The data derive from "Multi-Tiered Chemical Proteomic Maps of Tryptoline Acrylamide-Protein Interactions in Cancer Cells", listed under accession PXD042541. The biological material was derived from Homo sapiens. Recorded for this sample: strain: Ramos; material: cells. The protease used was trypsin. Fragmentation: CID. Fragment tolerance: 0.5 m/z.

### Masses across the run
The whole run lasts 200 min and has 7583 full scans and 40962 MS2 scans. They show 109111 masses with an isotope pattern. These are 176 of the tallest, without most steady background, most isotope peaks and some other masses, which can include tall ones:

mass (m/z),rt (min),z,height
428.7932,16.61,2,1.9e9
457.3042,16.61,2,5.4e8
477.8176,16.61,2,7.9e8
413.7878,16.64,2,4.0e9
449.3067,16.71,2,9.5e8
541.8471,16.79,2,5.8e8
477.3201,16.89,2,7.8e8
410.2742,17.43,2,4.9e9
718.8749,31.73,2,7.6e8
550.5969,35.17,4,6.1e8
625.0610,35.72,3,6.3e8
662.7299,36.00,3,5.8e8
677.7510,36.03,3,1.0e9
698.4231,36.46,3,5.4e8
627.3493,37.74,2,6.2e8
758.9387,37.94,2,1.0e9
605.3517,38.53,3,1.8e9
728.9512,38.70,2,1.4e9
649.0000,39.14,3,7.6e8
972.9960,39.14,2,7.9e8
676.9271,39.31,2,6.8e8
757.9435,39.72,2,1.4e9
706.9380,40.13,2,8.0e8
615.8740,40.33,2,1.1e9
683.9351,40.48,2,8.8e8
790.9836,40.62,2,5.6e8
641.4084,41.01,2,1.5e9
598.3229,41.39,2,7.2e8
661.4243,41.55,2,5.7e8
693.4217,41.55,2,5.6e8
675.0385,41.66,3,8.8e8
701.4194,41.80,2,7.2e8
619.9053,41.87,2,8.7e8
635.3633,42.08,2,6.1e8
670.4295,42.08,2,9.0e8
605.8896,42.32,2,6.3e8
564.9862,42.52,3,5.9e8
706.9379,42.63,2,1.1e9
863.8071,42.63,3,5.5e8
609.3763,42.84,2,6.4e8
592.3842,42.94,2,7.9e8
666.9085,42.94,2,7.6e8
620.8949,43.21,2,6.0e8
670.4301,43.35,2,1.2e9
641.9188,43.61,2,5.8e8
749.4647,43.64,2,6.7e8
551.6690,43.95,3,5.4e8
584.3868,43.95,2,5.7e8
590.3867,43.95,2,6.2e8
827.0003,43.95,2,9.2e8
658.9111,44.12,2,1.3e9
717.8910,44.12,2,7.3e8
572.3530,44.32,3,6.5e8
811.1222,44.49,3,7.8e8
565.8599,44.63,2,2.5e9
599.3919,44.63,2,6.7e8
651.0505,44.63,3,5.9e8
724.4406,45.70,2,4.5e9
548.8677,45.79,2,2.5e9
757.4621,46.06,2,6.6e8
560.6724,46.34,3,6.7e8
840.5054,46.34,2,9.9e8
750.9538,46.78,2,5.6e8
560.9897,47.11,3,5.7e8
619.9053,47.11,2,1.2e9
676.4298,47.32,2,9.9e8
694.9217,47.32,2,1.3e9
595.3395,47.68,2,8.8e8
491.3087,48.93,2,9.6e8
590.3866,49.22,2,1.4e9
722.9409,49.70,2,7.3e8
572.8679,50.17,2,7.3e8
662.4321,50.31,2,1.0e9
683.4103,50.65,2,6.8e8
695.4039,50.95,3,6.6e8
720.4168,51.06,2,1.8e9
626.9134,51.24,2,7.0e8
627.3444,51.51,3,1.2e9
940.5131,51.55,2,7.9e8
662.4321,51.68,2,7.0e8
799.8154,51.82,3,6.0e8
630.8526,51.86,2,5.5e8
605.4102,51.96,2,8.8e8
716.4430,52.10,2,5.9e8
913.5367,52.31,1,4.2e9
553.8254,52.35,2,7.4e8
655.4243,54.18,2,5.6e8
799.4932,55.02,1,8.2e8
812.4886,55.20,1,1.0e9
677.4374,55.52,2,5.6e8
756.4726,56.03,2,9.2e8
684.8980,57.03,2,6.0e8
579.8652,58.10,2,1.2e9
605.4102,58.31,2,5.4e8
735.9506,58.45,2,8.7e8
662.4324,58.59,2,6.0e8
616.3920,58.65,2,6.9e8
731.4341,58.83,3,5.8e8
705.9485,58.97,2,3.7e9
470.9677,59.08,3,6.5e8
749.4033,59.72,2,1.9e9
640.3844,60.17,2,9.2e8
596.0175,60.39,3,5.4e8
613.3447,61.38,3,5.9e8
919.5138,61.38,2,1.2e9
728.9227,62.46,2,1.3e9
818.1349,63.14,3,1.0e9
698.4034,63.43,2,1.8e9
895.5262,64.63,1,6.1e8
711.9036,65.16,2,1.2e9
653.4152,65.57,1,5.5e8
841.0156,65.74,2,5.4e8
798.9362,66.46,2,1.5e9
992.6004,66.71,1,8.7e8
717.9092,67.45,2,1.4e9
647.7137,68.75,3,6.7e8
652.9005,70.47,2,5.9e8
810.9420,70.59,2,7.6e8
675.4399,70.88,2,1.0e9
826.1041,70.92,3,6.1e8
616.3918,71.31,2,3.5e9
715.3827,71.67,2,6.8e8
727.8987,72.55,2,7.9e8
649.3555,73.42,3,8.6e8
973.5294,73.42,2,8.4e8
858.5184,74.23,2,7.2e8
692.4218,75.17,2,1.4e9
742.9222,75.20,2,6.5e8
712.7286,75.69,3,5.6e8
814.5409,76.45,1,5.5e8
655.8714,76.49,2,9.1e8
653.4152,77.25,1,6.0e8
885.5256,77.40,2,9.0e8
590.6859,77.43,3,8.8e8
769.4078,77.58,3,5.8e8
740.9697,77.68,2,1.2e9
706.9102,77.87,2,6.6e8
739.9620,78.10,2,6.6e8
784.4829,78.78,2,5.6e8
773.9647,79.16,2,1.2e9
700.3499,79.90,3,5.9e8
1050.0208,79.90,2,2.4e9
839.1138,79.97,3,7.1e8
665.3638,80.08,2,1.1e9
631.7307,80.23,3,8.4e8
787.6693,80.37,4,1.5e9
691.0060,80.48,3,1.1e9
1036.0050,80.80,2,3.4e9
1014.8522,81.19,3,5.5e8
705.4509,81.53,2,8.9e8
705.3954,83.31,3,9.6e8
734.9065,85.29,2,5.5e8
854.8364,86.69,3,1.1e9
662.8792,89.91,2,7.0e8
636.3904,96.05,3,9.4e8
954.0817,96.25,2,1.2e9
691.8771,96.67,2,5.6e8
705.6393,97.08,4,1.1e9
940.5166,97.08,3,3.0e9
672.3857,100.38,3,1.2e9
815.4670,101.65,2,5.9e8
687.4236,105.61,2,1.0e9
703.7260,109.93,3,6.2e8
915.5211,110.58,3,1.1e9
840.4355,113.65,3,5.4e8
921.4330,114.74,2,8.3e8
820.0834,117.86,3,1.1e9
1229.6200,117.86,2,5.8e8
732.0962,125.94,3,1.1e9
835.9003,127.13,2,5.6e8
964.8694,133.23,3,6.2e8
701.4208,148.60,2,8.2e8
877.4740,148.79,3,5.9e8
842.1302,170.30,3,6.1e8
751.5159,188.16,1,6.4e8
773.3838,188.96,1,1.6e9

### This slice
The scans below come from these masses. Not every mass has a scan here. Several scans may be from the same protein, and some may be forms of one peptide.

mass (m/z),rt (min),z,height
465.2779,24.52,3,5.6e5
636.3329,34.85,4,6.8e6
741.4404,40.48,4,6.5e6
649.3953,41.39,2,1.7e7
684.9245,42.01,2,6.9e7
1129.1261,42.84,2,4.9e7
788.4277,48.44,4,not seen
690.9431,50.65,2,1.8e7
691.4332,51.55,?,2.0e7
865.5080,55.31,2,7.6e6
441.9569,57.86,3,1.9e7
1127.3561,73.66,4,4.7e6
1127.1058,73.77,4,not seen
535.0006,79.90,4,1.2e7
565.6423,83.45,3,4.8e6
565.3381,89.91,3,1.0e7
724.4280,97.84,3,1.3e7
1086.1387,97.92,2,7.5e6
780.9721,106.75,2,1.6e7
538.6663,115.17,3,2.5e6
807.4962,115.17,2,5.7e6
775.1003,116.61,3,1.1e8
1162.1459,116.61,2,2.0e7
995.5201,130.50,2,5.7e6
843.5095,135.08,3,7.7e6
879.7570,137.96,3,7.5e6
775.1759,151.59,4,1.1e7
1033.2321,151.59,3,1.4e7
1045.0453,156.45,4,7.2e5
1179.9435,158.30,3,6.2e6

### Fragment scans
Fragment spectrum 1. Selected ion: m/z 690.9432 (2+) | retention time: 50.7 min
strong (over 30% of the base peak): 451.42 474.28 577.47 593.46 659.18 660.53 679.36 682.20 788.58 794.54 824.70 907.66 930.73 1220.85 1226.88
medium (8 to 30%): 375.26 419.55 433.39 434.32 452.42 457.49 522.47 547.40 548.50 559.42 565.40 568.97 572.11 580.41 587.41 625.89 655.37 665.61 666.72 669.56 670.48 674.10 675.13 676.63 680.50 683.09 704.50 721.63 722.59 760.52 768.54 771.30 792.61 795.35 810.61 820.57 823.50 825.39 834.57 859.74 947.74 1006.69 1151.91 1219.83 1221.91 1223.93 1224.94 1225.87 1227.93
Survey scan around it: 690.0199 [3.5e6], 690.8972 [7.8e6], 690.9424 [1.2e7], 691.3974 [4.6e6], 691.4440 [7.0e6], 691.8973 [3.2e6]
Assigned peaks: 451.42 y1 +K(+304.21) | 522.47 y2 +A | 593.46 y3 +A | 721.63 y4 +Q | 834.57 y5 +L | 947.74 y6 +L | 474.28 y6(2+) | 434.32 b1 +(+304.21)-E | 547.40 b2 +L | 660.53 b3 +L | 788.58 b4 +Q | 859.74 b5 +A | 930.73 b6 +A | 433.39 y1-H2O | 704.50 y4-NH3 | 682.20 prec-H2O(2+) | 452.42 y1 M+1 | 722.59 y4 M+1
Proposed peptide: (+304.21)-ELLQAAK(+304.21)
Est. probability: 85%
Alternative assignments: something unlisted, probability 15%
Protein: Centrosome-associated protein CEP250 (CEP250, Q9BV73)

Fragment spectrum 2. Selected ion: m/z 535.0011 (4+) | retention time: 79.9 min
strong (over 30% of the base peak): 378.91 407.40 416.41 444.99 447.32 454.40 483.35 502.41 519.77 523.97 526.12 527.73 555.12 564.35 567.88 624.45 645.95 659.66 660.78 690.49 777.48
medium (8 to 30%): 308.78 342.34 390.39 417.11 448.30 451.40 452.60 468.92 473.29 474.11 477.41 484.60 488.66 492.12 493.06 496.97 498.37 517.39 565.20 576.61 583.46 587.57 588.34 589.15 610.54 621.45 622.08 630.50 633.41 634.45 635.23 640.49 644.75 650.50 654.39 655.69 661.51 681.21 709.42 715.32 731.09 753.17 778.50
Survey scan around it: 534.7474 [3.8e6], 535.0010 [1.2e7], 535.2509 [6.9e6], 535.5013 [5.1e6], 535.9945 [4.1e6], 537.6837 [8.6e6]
Assigned peaks: 474.11 y4 | 589.15 y5 +D | 473.29 y9(2+) | 502.41 a3
Proposed peptide: (+304.21)-GAPSQDDESGGIEDSPDR with an M+1 precursor
Est. probability: 40%
Alternative assignments: something unlisted, probability 60%
Protein: Band 4.1-like protein 1 (EPB41L1, Q9H4G0), if the peptide is right

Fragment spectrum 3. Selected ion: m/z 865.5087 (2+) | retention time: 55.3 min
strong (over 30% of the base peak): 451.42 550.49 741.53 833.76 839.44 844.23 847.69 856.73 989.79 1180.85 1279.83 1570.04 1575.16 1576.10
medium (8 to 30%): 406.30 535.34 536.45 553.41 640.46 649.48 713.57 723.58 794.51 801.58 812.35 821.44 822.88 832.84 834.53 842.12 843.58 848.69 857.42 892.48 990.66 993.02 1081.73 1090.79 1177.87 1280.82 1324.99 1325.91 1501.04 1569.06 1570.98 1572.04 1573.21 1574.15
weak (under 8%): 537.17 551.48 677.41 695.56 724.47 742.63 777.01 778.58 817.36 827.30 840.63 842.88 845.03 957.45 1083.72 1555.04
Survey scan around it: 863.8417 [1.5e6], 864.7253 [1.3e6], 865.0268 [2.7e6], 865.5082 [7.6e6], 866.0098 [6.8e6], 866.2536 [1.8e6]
Assigned peaks: 451.42 y1 +K(+304.21) | 550.49 y2 +V | 649.48 y3 +V | 778.58 y4 +E | 989.79 y6 +PN | 1090.79 y7 +T | 1177.87 y8 +S | 1324.99 y9 +F | 406.30 b1 +(+304.21)-T | 553.41 b2 +F | 640.46 b3 +S | 741.53 b4 +T | 1081.73 b7 +PNE | 1180.85 b8 +V | 1279.83 b9 +V | 537.17 y7-H2O(2+) | 535.34 b2-H2O | 723.58 b4-H2O | 713.57 a4 | 856.73 prec-H2O(2+) | 551.48 y2 M+1 | 742.63 b4 M+1 | 990.66 y6 M+1 | 1280.82 b9 M+1 | 1325.91 y9 M+1
Proposed peptide: (+304.21)-TFSTPNEVVK(+304.21)
Est. probability: 99%
Protein: Zinc finger and BTB domain-containing protein 2 (ZBTB2, Q8N680)

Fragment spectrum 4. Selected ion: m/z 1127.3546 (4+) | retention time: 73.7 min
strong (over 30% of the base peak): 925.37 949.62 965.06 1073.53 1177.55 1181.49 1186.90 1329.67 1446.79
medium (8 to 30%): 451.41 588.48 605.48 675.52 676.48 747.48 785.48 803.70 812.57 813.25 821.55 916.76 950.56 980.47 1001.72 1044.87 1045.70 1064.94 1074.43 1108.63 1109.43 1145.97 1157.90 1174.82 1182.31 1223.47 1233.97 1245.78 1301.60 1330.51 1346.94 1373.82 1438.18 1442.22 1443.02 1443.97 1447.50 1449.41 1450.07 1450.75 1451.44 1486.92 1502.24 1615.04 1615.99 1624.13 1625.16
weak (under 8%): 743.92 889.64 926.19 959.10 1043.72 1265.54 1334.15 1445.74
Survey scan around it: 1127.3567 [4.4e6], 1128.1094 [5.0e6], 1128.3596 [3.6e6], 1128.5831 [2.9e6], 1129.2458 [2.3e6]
Assigned peaks: 451.41 y1 +K(+304.21) | 588.48 y2 +H | 675.52 y3 +S | 803.70 y4 +Q | 916.76 y5 +L | 1044.87 y6 +Q | 1157.90 y7 +L | 1624.13 y11 | 812.57 y11(2+) | 925.37 y13(2+) +PQ | 1073.53 y16(2+) +PAQ | 1108.63 y17(2+) +A | 1177.55 y18(2+) +H | 1233.97 y19(2+) +L | 889.64 y21(3+) +AQ(+0.98) | 1446.79 y23(2+) +PE | 965.06 y23(3+) | 1186.90 y29(3+) | 1301.60 y32(3+) +SEQ | 605.48 b3 +(+304.21)-GQD | 821.55 b5 +SE | 949.62 b6 +Q | 1174.82 b8 +PQ | 1245.78 b9 +A | 1373.82 b10 +Q | 1486.92 b11 +L | 743.92 b11(2+) | 1615.04 b12 +Q | 1181.49 b19(2+) | 1265.54 b21(2+) +PA | 1329.67 b22(2+) +Q | 1442.22 b24(2+) +PQ | 959.10 y23-H2O(3+) | 785.48 y18(3+) or y4-H2O | 950.56 b6 M+1 | 1045.70 y6 M+1 | 1615.99 b12 M+1 | 1625.16 y11 M+1
Proposed peptide: (+304.21)-GQDSEQPQAQLQPEAQ(+0.98)LHAPAQPQPQLQLQLQSHK(+304.21)
Est. probability: 60%
Alternative assignments: (+304.21)-GQDSEQPQAQLQPEAQLHAPAQ(+0.98)PQPQLQLQLQSHK(+304.21), probability 10%; (+304.21)-GQDSEQPQAQLQ(+0.98)PEAQLHAPAQPQPQLQLQLQSHK(+304.21), probability 10%; something unlisted, probability 20%
Protein: Bromodomain adjacent to zinc finger domain protein 2A (BAZ2A, Q9UIF9)

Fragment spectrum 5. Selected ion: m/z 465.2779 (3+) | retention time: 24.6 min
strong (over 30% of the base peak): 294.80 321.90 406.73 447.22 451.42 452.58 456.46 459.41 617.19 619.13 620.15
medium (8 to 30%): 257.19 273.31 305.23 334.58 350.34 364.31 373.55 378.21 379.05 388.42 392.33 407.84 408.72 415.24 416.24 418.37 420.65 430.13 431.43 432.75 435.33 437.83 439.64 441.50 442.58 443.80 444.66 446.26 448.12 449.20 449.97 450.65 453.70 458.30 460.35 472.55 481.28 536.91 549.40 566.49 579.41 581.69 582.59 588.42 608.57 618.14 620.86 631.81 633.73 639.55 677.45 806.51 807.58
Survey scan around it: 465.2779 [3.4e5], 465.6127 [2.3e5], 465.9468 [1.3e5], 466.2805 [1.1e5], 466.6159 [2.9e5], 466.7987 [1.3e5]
Assigned peaks: 451.42 y1 +K(+304.21) | 639.55 y3 +GM | 441.50 y5(2+) +EL | 321.90 b3(2+) +(+304.21)-AHE | 378.21 b4(2+) +L | 406.73 b5(2+) +G | 472.55 b6(2+) +M | 459.41 prec-H2O(3+)
Proposed peptide: (+304.21)-AHELGMK(+304.21)
Est. probability: 90%
Protein: Protein ecdysoneless homolog (ECD, O95905)

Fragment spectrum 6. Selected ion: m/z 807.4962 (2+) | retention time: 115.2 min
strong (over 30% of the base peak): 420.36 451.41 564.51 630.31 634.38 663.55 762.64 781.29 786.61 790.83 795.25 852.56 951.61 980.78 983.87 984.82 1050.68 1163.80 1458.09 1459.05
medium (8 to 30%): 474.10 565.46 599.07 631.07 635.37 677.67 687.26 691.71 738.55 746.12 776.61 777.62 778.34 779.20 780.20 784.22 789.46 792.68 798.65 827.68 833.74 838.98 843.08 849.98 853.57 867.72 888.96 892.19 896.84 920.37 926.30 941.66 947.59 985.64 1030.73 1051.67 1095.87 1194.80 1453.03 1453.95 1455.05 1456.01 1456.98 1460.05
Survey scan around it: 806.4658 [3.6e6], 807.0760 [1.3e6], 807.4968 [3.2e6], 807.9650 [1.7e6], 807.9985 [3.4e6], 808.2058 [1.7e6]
Assigned peaks: 451.41 y1 +K(+304.21) | 564.51 y2 +L | 663.55 y3 +V | 762.64 y4 +V | 833.74 y5 +A | 980.78 y6 +F | 1095.87 y7 +D | 1194.80 y8 +V | 420.36 b1 +(+304.21)-D | 634.38 b3 +VD | 852.56 b5 +FA | 951.61 b6 +V | 1050.68 b7 +V | 1163.80 b8 +L | 798.65 prec-H2O(2+) | 565.46 y2 M+1 | 635.37 b3 M+1 | 853.57 b5 M+1 | 1051.67 b7 M+1
Proposed peptide: (+304.21)-DVDFAVVLK(+304.21)
Est. probability: 99%
Protein: Rhophilin-2 (RHPN2, Q8IUC4)

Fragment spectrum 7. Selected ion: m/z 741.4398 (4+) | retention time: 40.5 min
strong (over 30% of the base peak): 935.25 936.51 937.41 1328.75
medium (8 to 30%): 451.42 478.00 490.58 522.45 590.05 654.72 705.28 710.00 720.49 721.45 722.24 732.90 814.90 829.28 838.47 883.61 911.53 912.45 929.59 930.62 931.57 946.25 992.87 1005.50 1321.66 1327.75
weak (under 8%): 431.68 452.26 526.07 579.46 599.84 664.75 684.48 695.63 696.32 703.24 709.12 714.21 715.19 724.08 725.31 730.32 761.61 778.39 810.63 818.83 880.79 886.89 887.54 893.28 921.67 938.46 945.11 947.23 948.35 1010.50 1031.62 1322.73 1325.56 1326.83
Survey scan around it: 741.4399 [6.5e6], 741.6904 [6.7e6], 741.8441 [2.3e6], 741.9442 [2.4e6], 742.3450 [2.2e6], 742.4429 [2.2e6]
Assigned peaks: 451.42 y1 +K(+304.21) | 522.45 y2 +A | 478.00 y3(2+) +K(+304.21) | 599.84 y5(2+) +ED | 1327.75 y6 +E | 893.28 y10(2+) | 992.87 y12(2+) +AQ | 490.58 b3(2+) +(+304.21)-K(+304.21)LE | 654.72 b6(2+) +AQE | 761.61 b8(2+) +TL | 1005.50 b12(2+) | 838.47 b14(3+) +K(+304.21)A | 936.51 y3-H2O | 705.28 b7(2+) or y13(3+) | 452.26 y1 M+1 | 937.41 y3-H2O M+1
Proposed peptide: (+304.21)-K(+304.21)LEAQETLNEEDK(+304.21)AK(+304.21)
Est. probability: 99%
Protein: Bromodomain adjacent to zinc finger domain protein 2A (BAZ2A, Q9UIF9)

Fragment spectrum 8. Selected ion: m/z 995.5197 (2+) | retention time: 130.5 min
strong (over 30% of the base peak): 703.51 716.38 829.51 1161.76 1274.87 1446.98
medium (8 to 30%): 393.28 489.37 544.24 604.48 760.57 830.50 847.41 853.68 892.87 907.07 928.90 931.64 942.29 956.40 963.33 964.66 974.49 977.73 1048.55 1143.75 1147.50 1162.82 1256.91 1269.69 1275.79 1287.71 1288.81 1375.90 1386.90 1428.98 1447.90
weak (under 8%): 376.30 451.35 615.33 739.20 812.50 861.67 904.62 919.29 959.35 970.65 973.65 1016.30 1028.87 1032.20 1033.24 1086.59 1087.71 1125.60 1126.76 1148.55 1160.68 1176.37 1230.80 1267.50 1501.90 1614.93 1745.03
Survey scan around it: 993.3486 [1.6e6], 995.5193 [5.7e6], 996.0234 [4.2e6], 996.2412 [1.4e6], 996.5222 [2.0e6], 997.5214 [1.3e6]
Assigned peaks: 393.28 y3 +FAR | 544.24 y4 +C(+47.98) | 615.33 y5 +A | 716.38 y6 +T | 829.51 y7 +L | 1086.59 y10 +SGI | 1230.80 y12 +SG | 1287.71 y13 +G | 1386.90 y14 +V | 1501.90 y15 +D | 1614.93 y16 +L | 489.37 b2 +(+304.21)-AL | 604.48 b3 +D | 703.51 b4 +V | 760.57 b5 +G | 904.62 b7 +SG | 1048.55 b9 +SG | 1161.76 b10 +I | 1274.87 b11 +L | 1375.90 b12 +T | 1446.98 b13 +A | 1745.03 b15 +C(+47.98)F | 812.50 y7-NH3 | 1125.60 y11-H2O | 1126.76 y11-NH3 | 1269.69 y13-H2O | 973.65 b8-H2O | 1256.91 b11-H2O | 1428.98 b13-H2O | 1143.75 b10-H2O or y11 | 830.50 y7 M+1 | 1087.71 y10 M+1 | 1162.82 b10 M+1 | 1275.79 b11 M+1 | 1288.81 y13 M+1 | 1447.90 b13 M+1
Proposed peptide: (+304.21)-ALDVGSGSGILTAC(+47.98)FAR
Est. probability: 90%
Protein: Protein-L-isoaspartate(D-aspartate) O-methyltransferase (PCMT1, P22061)

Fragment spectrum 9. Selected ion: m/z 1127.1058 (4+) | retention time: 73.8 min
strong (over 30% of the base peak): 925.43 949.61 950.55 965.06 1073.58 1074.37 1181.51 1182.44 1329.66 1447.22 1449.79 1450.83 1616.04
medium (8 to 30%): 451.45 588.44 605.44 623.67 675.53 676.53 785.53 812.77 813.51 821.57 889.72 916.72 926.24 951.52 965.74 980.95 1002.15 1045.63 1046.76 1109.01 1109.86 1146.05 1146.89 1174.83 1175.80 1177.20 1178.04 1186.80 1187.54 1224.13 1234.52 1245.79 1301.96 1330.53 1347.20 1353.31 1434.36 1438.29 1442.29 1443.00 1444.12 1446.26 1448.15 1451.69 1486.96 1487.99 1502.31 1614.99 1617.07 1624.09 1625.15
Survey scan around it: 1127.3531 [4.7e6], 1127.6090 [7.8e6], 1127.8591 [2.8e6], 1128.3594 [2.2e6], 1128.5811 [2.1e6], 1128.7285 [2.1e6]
Assigned peaks: 451.45 y1 +K(+304.21) | 588.44 y2 +H | 675.53 y3 +S | 916.72 y5 +LQ | 1624.09 y11 | 812.77 y11(2+) | 925.43 y13(2+) +PQ | 1073.58 y16(2+) +PAQ | 1109.01 y17(2+) +A | 1177.20 y18(2+) +H | 1446.26 y23(2+) | 605.44 b3 +(+304.21)-GQD | 821.57 b5 +SE | 949.61 b6 +Q | 1245.79 b9 +PQA | 1614.99 b12 +QLQ | 1146.05 b18(2+) | 1181.51 b19(2+) +A | 1329.66 b22(2+) +PAQ | 785.53 y4-H2O or y18(3+) | 950.55 b6 M+1 | 1616.04 b12 M+1 | 1625.15 y11 M+1
Proposed peptide: (+304.21)-GQDSEQPQAQLQPEAQLHAPAQPQPQLQLQLQSHK(+304.21)
Est. probability: 99%
Protein: Bromodomain adjacent to zinc finger domain protein 2A (BAZ2A, Q9UIF9)

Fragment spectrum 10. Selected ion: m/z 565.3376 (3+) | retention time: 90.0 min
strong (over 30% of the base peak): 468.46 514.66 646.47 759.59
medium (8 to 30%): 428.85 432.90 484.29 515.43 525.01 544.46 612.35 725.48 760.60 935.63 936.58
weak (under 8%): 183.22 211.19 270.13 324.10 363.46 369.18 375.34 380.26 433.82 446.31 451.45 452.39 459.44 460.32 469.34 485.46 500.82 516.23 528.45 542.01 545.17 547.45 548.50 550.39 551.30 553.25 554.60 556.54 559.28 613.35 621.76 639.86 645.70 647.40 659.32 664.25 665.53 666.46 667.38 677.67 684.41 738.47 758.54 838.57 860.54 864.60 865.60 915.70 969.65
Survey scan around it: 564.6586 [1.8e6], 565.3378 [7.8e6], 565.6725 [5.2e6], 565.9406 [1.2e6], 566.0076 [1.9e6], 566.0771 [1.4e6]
Assigned peaks: 369.18 y3 +GHR | 484.29 y4 +N(+0.98) | 612.35 y5 +Q | 725.48 y6 +I | 935.63 y8 +PL | 468.46 y8(2+) | 525.01 y9(2+) +I | 547.45 b2 +(+304.21)-EL | 646.47 b3 +V | 759.59 b4 +I | 428.85 b5(2+) +P | 969.65 b6 +L | 542.01 b7(2+) +I | 613.35 y5 M+1 | 647.40 b3 M+1 | 936.58 y8 M+1
Proposed peptide: (+304.21)-ELVIPLIQN(+0.98)GHR
Est. probability: 98%
Protein: G-patch domain and KOW motifs-containing protein (GPKOW, Q92917)

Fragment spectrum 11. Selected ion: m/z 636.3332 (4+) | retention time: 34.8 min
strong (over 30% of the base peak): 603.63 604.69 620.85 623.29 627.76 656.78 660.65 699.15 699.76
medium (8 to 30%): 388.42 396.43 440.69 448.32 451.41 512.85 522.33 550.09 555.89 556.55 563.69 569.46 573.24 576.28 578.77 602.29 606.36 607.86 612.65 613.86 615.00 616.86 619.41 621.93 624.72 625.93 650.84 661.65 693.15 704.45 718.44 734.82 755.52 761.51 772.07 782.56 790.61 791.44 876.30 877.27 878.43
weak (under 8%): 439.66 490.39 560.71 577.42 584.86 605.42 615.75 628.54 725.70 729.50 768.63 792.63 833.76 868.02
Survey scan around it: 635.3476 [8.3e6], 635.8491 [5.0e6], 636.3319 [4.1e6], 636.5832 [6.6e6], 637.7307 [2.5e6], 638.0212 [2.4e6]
Assigned peaks: 448.32 y4 | 576.28 y5 +Q | 704.45 y6 +Q | 878.43 y8 +SS | 439.66 y8(2+) | 490.39 y9(2+) +T | 563.69 y10(2+) +F | 660.65 b9(2+) | 782.56 b11(2+) +PF | 699.15 b16(3+) | 577.42 y5 M+1
Proposed peptide: (+304.21)-EHLQIHTGVPFTSSQQGESR
Est. probability: 99%
Protein: Zinc finger and BTB domain-containing protein 2 (ZBTB2, Q8N680)

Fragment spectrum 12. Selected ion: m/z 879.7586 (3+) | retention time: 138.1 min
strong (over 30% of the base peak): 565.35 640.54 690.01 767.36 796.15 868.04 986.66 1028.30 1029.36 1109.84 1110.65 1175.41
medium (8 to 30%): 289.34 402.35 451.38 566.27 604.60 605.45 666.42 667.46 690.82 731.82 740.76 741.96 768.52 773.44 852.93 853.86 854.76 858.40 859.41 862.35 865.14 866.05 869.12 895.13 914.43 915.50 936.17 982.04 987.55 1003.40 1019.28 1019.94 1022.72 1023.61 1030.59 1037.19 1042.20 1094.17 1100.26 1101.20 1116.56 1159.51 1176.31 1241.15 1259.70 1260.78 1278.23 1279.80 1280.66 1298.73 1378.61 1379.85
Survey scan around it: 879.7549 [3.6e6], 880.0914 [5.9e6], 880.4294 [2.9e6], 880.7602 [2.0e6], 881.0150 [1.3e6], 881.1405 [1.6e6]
Assigned peaks: 289.34 y2 +NR | 402.35 y3 +I | 565.35 y4 +Y | 666.42 y5 +T | 767.36 y6 +T | 914.43 y7 +F | 1259.70 y10 +TED | 605.45 b3 +(+304.21)-NAD | 915.50 b5 +YF | 1116.56 b7 +SN | 640.54 b8(2+) +Y | 1378.61 b9 +V | 690.01 b9(2+) | 740.76 b10(2+) +T | 936.17 b13(2+) +EDF | 986.66 b14(2+) +T | 1037.19 b15(2+) +T | 1175.41 b17(2+) +YI | 1101.20 y18-H2O(2+) | 796.15 b11-H2O(2+) | 1028.30 b15-H2O(2+) | 862.35 b12(2+) or y14(2+) | 1109.84 y18(2+) or b16-H2O(2+) | 566.27 y4 M+1 | 1260.78 y10 M+1
Proposed peptide: (+304.21)-NADYFSNYVTEDFTTYINR
Est. probability: 99%
Protein: OTU domain-containing protein 5 (OTUD5, Q96G74)

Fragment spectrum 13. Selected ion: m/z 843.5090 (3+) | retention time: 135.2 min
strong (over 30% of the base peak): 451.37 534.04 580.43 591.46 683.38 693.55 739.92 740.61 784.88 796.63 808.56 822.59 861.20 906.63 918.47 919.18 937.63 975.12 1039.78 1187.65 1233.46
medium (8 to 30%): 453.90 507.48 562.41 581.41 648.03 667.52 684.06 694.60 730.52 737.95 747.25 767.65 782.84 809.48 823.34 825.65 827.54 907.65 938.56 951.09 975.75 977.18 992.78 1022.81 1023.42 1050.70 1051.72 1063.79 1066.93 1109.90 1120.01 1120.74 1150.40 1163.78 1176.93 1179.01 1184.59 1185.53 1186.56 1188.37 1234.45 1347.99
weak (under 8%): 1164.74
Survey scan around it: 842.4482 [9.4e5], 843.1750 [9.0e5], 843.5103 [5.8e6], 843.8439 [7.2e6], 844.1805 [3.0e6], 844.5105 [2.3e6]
Assigned peaks: 451.37 y1 +K(+304.21) | 580.43 y2 +E | 693.55 y3 +L | 808.56 y4 +D | 937.63 y5 +E | 1050.70 y6 +L | 1163.78 y7 +L | 534.04 b4(2+) | 591.46 b5(2+) +D | 648.03 b6(2+) +L | 683.38 b7(2+) +A | 739.92 b8(2+) +L | 796.63 b9(2+) +L | 861.20 b10(2+) +E | 918.47 b11(2+) +D | 975.12 b12(2+) +L | 1039.78 b13(2+) +E | 562.41 y2-H2O | 1347.99 y9 or b7-H2O | 581.41 y2 M+1 | 694.60 y3 M+1 | 809.48 y4 M+1 | 938.56 y5 M+1 | 1051.72 y6 M+1
Proposed peptide: (+304.21)-TK(+304.21)LDDLALLEDLEK(+304.21)
Est. probability: 99%
Protein: Serine/threonine-protein kinase PRP4 homolog (PRP4K, Q13523)

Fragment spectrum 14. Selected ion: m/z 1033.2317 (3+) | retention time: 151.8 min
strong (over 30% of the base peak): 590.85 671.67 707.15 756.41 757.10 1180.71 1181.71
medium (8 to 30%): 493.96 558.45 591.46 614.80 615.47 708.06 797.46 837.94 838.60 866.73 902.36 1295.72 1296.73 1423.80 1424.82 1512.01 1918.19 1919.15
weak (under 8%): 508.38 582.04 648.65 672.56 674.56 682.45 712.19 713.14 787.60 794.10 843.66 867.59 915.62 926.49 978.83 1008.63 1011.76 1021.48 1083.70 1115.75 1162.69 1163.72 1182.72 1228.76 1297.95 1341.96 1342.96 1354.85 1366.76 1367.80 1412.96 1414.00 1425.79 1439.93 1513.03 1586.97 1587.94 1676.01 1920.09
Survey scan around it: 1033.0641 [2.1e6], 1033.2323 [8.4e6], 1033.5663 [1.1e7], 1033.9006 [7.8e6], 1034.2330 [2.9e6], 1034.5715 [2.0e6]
Assigned peaks: 508.38 y2 +GK(+304.21) | 682.45 y4 +SS | 797.46 y5 +D | 1083.70 y8 +GTQ | 1180.71 y9 +P | 590.85 y9(2+) | 1295.72 y10 +D | 648.65 y10(2+) | 1366.76 y11 +A | 1423.80 y12 +G | 1586.97 y13 +Y | 794.10 y13(2+) | 843.66 y14(2+) +V | 674.56 b4 | 787.60 b5 +L | 915.62 b6 +Q | 493.96 b7(2+) +A | 1115.75 b8 +E | 558.45 b8(2+) | 1228.76 b9 +L | 1341.96 b10 +L | 671.67 b10(2+) | 1412.96 b11 +A | 707.15 b11(2+) | 1512.01 b12 +V | 756.41 b12(2+) | 837.94 b13(2+) +Y | 866.73 b14(2+) +G | 902.36 b15(2+) +A | 1918.19 b16 +D | 1162.69 y9-H2O | 1181.71 y9 M+1 | 1296.73 y10 M+1 | 1342.96 b10 M+1 | 1367.80 y11 M+1 | 1414.00 b11 M+1 | 1424.82 y12 M+1 | 1513.03 b12 M+1 | 1919.15 b16 M+1
Proposed peptide: (+304.21)-AGQILQAELLAVYGADPGTQDSSGK(+304.21)
Est. probability: 99%
Protein: ARF GTPase-activating protein GIT2 (GIT2, Q14161)

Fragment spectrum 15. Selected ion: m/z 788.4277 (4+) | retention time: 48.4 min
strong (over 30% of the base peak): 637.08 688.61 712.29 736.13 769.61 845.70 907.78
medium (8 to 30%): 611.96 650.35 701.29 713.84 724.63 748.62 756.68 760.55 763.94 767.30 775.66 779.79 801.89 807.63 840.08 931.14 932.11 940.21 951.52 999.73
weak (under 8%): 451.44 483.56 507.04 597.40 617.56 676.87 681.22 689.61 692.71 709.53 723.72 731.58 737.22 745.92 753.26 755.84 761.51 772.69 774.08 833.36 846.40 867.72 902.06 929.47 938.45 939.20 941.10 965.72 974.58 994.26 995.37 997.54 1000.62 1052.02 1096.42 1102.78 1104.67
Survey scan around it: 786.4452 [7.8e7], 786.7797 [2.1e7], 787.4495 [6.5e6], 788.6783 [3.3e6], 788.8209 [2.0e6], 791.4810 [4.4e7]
Assigned peaks: 451.44 y1 +K(+304.21) | 637.08 y5(2+) | 688.61 y9(3+) | 712.29 y10(3+) +A | 736.13 y11(3+) +A | 769.61 y12(3+) +T | 807.63 y13(3+) +N | 845.70 y14(3+) +N | 907.78 y15(3+) +W | 951.52 y16(3+) +M | 940.21 b14(2+) | 931.14 b14-H2O(2+)
Proposed peptide: LGEMWNNTAADDK(+304.21)QPYEK(+304.21)K(+304.21)
Est. probability: 99%
Protein: High mobility group protein B1 (HMGB1, P09429)

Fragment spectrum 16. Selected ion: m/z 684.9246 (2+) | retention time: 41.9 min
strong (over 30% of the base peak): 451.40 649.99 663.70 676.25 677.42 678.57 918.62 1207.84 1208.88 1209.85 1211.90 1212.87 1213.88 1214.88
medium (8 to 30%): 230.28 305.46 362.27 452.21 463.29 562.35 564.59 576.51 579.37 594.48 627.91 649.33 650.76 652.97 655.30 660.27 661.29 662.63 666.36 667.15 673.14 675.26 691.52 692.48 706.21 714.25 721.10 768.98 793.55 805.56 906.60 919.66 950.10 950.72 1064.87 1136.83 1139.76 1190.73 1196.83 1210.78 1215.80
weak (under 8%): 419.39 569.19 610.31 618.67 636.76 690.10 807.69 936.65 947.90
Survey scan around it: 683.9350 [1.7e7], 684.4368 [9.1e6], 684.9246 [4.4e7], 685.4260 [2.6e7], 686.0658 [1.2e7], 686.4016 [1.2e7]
Assigned peaks: 451.40 y1 +K(+304.21) | 564.59 y2 +L | 678.57 y3 +N | 793.55 y4 +D | 906.60 y5 +L | 362.27 b1 +(+304.21)-G | 463.29 b2 +T | 576.51 b3 +L | 691.52 b4 +D | 805.56 b5 +N | 918.62 b6 +L | 676.25 prec-H2O(2+) | 452.21 y1 M+1 | 692.48 b4 M+1 | 919.66 b6 M+1
Proposed peptide: (+304.21)-GTLDNLK(+304.21)
Est. probability: 99%
Protein: Protein ecdysoneless homolog (ECD, O95905)

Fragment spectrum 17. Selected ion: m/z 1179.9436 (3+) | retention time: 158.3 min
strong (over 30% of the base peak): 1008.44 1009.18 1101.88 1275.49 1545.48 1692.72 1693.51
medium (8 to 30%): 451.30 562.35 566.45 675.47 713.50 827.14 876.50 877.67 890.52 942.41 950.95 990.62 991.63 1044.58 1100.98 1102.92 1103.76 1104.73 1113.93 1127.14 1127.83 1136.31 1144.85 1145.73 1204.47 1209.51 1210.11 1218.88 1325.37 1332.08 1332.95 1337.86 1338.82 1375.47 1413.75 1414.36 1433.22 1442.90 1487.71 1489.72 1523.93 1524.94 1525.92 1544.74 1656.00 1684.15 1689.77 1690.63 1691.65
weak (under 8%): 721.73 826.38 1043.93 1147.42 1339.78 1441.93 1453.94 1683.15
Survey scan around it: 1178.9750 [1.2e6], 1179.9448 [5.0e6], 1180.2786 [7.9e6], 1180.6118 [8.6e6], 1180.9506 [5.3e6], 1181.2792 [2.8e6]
Assigned peaks: 451.30 y1 +K(+304.21) | 566.45 y2 +D | 713.50 y3 +F | 876.50 y4 +Y | 990.62 y5 +N | 1103.76 y6 +L | 1337.86 y8 +SF | 1523.93 y10 +AD | 562.35 b3 +(+304.21)-GAE | 675.47 b4 +L | 1441.93 b11 | 721.73 b11(2+) | 826.38 b13(2+) +PI | 950.95 b15(2+) +TF | 1008.44 b16(2+) +D | 1043.93 b17(2+) +A | 1144.85 b19(2+) +DS | 1332.08 b22(2+) +FLN | 991.63 y5 M+1 | 1104.73 y6 M+1 | 1338.82 y8 M+1
Proposed peptide: (+304.21)-GAELPREPSEAPITFDADSFLNYFDK(+304.21)
Est. probability: 99%
Protein: Protein ecdysoneless homolog (ECD, O95905)

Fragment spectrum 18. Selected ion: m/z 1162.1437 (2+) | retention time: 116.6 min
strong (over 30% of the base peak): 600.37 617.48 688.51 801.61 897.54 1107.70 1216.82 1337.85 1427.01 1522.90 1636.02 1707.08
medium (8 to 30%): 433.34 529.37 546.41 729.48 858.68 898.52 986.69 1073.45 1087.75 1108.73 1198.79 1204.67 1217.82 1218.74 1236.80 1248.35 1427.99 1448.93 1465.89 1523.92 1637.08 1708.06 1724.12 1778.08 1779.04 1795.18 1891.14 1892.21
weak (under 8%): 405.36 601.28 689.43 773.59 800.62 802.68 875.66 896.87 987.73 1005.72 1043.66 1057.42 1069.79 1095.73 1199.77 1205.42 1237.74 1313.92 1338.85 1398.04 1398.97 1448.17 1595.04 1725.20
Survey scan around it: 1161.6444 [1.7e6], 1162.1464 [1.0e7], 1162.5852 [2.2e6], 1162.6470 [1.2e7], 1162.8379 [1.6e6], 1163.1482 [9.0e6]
Assigned peaks: 529.37 y4 | 600.37 y5 +A | 729.48 y6 +E | 800.62 y7 +A | 897.54 y8 +P | 1107.70 y10 +PL | 1236.80 y11 +E | 1337.85 y12 +T | 1465.89 y13 +Q | 1522.90 y14 +G | 1636.02 y15 +L | 1707.08 y16 +A | 1891.14 y18 +LA | 433.34 b1 +(+304.21)-Q | 546.41 b2 +L | 617.48 b3 +A | 688.51 b4 +A | 801.61 b5 +L | 858.68 b6 +G | 986.69 b7 +Q | 1087.75 b8 +T | 1216.82 b9 +E | 1313.92 b10 +P | 1427.01 b11 +L | 1595.04 b13 +PA | 1724.12 b14 +E | 1795.18 b15 +A | 1069.79 b8-H2O | 1198.79 b9-H2O | 405.36 a1 | 773.59 a5 | 1778.08 y17 or b15-NH3 | 601.28 y5 M+1 | 689.43 b4 M+1 | 802.68 b5 M+1 | 898.52 y8 M+1 | 987.73 b7 M+1 | 1108.73 y10 M+1 | 1217.82 b9 M+1 | 1237.74 y11 M+1 | 1338.85 y12 M+1 | 1427.99 b11 M+1 | 1637.08 y15 M+1 | 1708.06 y16 M+1 | 1725.20 b14 M+1
Proposed peptide: (+304.21)-QLAALGQTEPLPAEAPWAR
Est. probability: 99%
Protein: Rho guanine nucleotide exchange factor 2 (ARHGEF2, Q92974)

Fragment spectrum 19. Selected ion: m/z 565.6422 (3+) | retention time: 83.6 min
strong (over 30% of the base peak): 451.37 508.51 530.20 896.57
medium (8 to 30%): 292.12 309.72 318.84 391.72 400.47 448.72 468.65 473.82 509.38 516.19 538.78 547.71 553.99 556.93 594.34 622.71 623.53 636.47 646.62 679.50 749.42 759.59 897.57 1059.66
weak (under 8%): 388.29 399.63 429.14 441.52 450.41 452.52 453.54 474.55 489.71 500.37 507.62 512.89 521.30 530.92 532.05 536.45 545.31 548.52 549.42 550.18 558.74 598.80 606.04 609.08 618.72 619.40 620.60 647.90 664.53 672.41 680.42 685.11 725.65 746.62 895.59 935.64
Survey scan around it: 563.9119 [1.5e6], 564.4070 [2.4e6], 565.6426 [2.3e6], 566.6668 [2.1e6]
Assigned peaks: 451.37 y1 +K(+304.21) | 508.51 y2 +G | 636.47 y3 +Q | 318.84 y3(2+) | 400.47 y4(2+) +Y | 473.82 y5(2+) +F | 538.78 y6(2+) +E | 749.42 b3 +(+304.21)-WEE | 896.57 b4 +F | 448.72 b4(2+) | 1059.66 b5 +Y | 530.20 b5(2+) | 452.52 y1 M+1 | 509.38 y2 M+1 | 897.57 b4 M+1
Proposed peptide: (+304.21)-WEEFYQGK(+304.21)
Est. probability: 99%
Protein: Bromodomain adjacent to zinc finger domain protein 2A (BAZ2A, Q9UIF9)

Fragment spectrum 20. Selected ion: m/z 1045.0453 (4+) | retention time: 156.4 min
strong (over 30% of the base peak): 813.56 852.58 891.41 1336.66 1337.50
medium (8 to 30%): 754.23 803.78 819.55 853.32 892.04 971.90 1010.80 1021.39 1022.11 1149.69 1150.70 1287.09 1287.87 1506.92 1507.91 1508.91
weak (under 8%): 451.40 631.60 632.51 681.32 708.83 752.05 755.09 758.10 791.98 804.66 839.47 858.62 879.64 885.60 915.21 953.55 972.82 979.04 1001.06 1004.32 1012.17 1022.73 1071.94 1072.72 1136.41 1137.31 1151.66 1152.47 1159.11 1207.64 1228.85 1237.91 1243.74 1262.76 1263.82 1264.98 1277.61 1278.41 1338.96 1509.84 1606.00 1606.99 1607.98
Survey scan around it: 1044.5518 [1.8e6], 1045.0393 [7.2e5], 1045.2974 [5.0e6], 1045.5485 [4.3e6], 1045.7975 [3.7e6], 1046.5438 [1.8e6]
Assigned peaks: 839.47 y7 | 953.55 y8 +N | 1149.69 y10 +PV | 1262.76 y11 +L | 1506.92 y13 +PF | 754.23 y13(2+) | 1606.00 y14 +V | 803.78 y14(2+) | 853.32 y15(2+) +V | 879.64 b13(2+) | 915.21 b14(2+) +A | 971.90 b15(2+) +L | 1021.39 b16(2+) +V | 1287.09 b21(2+) | 1336.66 b22(2+) +V | 1150.70 y10 M+1 | 1507.91 y13 M+1
Proposed peptide: (+304.21)-ETDAVWLATQNHSALVTETTVVPFLPVNPEYSSTR
Est. probability: 90%
Protein: ARF GTPase-activating protein GIT2 (GIT2, Q14161)

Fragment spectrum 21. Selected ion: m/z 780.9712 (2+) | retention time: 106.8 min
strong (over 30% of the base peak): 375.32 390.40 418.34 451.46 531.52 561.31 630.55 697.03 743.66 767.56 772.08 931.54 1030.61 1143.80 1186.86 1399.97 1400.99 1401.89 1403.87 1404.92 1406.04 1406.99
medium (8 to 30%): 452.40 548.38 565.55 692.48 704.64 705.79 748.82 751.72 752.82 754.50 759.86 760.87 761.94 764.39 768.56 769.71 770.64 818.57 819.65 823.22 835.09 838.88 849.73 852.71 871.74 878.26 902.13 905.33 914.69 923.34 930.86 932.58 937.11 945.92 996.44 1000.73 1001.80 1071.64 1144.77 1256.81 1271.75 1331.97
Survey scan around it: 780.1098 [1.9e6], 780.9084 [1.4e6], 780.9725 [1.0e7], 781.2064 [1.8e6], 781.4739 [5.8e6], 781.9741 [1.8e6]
Assigned peaks: 375.32 y3 +SIR | 561.31 y5 +AD | 818.57 y7 +QE | 931.54 y8 +L | 1030.61 y9 +V | 1143.80 y10 +L | 418.34 b1 +(+304.21)-L | 531.52 b2 +L | 630.55 b3 +V | 743.66 b4 +L | 871.74 b5 +Q | 1000.73 b6 +E | 1071.64 b7 +A | 1186.86 b8 +D | 1256.81 b9-NH3 | 390.40 a1 | 772.08 prec-H2O(2+) | 932.58 y8 M+1 | 1144.77 y10 M+1
Proposed peptide: (+304.21)-LLVLQEADSIR
Est. probability: 99%
Protein: Centrosome-associated protein CEP250 (CEP250, Q9BV73)

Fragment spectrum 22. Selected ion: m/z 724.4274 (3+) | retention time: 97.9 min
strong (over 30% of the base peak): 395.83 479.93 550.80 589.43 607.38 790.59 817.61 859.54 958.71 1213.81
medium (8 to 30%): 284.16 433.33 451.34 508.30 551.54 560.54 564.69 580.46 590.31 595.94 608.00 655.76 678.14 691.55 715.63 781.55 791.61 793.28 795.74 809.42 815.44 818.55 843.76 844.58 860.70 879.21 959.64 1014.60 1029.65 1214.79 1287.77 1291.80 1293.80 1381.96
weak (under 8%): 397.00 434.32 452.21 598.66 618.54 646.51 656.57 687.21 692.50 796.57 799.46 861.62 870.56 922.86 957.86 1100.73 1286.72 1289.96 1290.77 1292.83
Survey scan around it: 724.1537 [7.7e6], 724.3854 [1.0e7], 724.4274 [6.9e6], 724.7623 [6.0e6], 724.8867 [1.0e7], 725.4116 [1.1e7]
Assigned peaks: 451.34 y1 +K(+304.21) | 580.46 y2 +E | 790.59 y4 +PL | 395.83 y4(2+) | 958.71 y6 +PA | 479.93 y6(2+) | 678.14 y10(2+) | 433.33 b1 +(+304.21)-Q | 817.61 b5 | 1100.73 b8 +PEG | 550.80 b8(2+) | 1213.81 b9 +L | 607.38 b9(2+) | 1381.96 b11 +PA | 691.55 b11(2+) | 799.46 b5-H2O | 598.66 b9-H2O(2+) | 1293.80 b10-NH3 | 589.43 a3 | 434.32 b1 M+1 | 452.21 y1 M+1 | 791.61 y4 M+1 | 818.55 b5 M+1 | 959.64 y6 M+1 | 1214.79 b9 M+1
Proposed peptide: (+304.21)-QPSSLPEGLPAPLEK(+304.21)
Est. probability: 99%
Protein: Ubinuclein-1 (UBN1, Q9NPG3)

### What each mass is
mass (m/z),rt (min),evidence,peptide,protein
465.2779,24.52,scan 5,(+304.21)-AHELGMK(+304.21),ECD
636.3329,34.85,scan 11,(+304.21)-EHLQIHTGVPFTSSQQGESR,ZBTB2
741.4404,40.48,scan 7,(+304.21)-K(+304.21)LEAQETLNEEDK(+304.21)AK(+304.21),BAZ2A
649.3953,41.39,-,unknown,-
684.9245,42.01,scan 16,(+304.21)-GTLDNLK(+304.21),ECD
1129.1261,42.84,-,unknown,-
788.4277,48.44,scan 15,LGEMWNNTAADDK(+304.21)QPYEK(+304.21)K(+304.21),HMGB1
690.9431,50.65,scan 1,(+304.21)-ELLQAAK(+304.21),CEP250
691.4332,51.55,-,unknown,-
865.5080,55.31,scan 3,(+304.21)-TFSTPNEVVK(+304.21),ZBTB2
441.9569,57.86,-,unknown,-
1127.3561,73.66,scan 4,(+304.21)-GQDSEQPQAQLQPEAQ(+0.98)LHAPAQPQPQLQLQLQSHK(+304.21) (site uncertain),BAZ2A
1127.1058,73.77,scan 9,(+304.21)-GQDSEQPQAQLQPEAQLHAPAQPQPQLQLQLQSHK(+304.21),BAZ2A
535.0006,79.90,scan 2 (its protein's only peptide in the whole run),(+304.21)-GAPSQDDESGGIEDSPDR with an M+1 precursor (only a guess),"EPB41L1, if the peptide is right (rests on one peptide)"
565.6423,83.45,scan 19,(+304.21)-WEEFYQGK(+304.21),BAZ2A
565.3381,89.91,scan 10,(+304.21)-ELVIPLIQN(+0.98)GHR,GPKOW
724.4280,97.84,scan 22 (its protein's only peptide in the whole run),(+304.21)-QPSSLPEGLPAPLEK(+304.21),UBN1 (rests on one peptide)
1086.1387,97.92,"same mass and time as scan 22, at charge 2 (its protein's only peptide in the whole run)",(+304.21)-QPSSLPEGLPAPLEK(+304.21),UBN1 (rests on one peptide)
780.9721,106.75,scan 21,(+304.21)-LLVLQEADSIR,CEP250
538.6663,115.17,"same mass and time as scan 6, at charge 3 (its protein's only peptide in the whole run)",(+304.21)-DVDFAVVLK(+304.21),RHPN2 (rests on one peptide)
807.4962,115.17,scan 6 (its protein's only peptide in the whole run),(+304.21)-DVDFAVVLK(+304.21),RHPN2 (rests on one peptide)
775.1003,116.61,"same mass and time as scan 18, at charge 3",(+304.21)-QLAALGQTEPLPAEAPWAR,ARHGEF2
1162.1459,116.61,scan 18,(+304.21)-QLAALGQTEPLPAEAPWAR,ARHGEF2
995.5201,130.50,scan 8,(+304.21)-ALDVGSGSGILTAC(+47.98)FAR,PCMT1
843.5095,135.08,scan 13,(+304.21)-TK(+304.21)LDDLALLEDLEK(+304.21),PRP4K
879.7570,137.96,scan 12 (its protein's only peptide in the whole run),(+304.21)-NADYFSNYVTEDFTTYINR,OTUD5 (rests on one peptide)
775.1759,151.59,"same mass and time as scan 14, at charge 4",(+304.21)-AGQILQAELLAVYGADPGTQDSSGK(+304.21),GIT2
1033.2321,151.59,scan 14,(+304.21)-AGQILQAELLAVYGADPGTQDSSGK(+304.21),GIT2
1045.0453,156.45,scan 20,(+304.21)-ETDAVWLATQNHSALVTETTVVPFLPVNPEYSSTR,GIT2
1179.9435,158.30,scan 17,(+304.21)-GAELPREPSEAPITFDADSFLNYFDK(+304.21),ECD

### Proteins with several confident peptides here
- Scans 1 and 21: 2 peptides of Centrosome-associated protein CEP250 (CEP250, Q9BV73). These scans cover residues 1068-1078 and 1344-1350 of its 2442 residues.
- Scans 3 and 11: 2 peptides of Zinc finger and BTB domain-containing protein 2 (ZBTB2, Q8N680). These scans cover residues 271-290 and 456-465 of its 514 residues.
- Scans 4, 7, 9 and 19: 3 peptides of Bromodomain adjacent to zinc finger domain protein 2A (BAZ2A, Q9UIF9). These scans cover residues 695-709, 1211-1245 and 1894-1901 of its 1905 residues.
- Scans 5, 16 and 17: 3 peptides of Protein ecdysoneless homolog (ECD, O95905). These scans cover residues 297-303, 469-494 and 537-543 of its 644 residues.
- Scans 14 and 20: 2 peptides of ARF GTPase-activating protein GIT2 (GIT2, Q14161). These scans cover residues 177-201 and 293-327 of its 759 residues.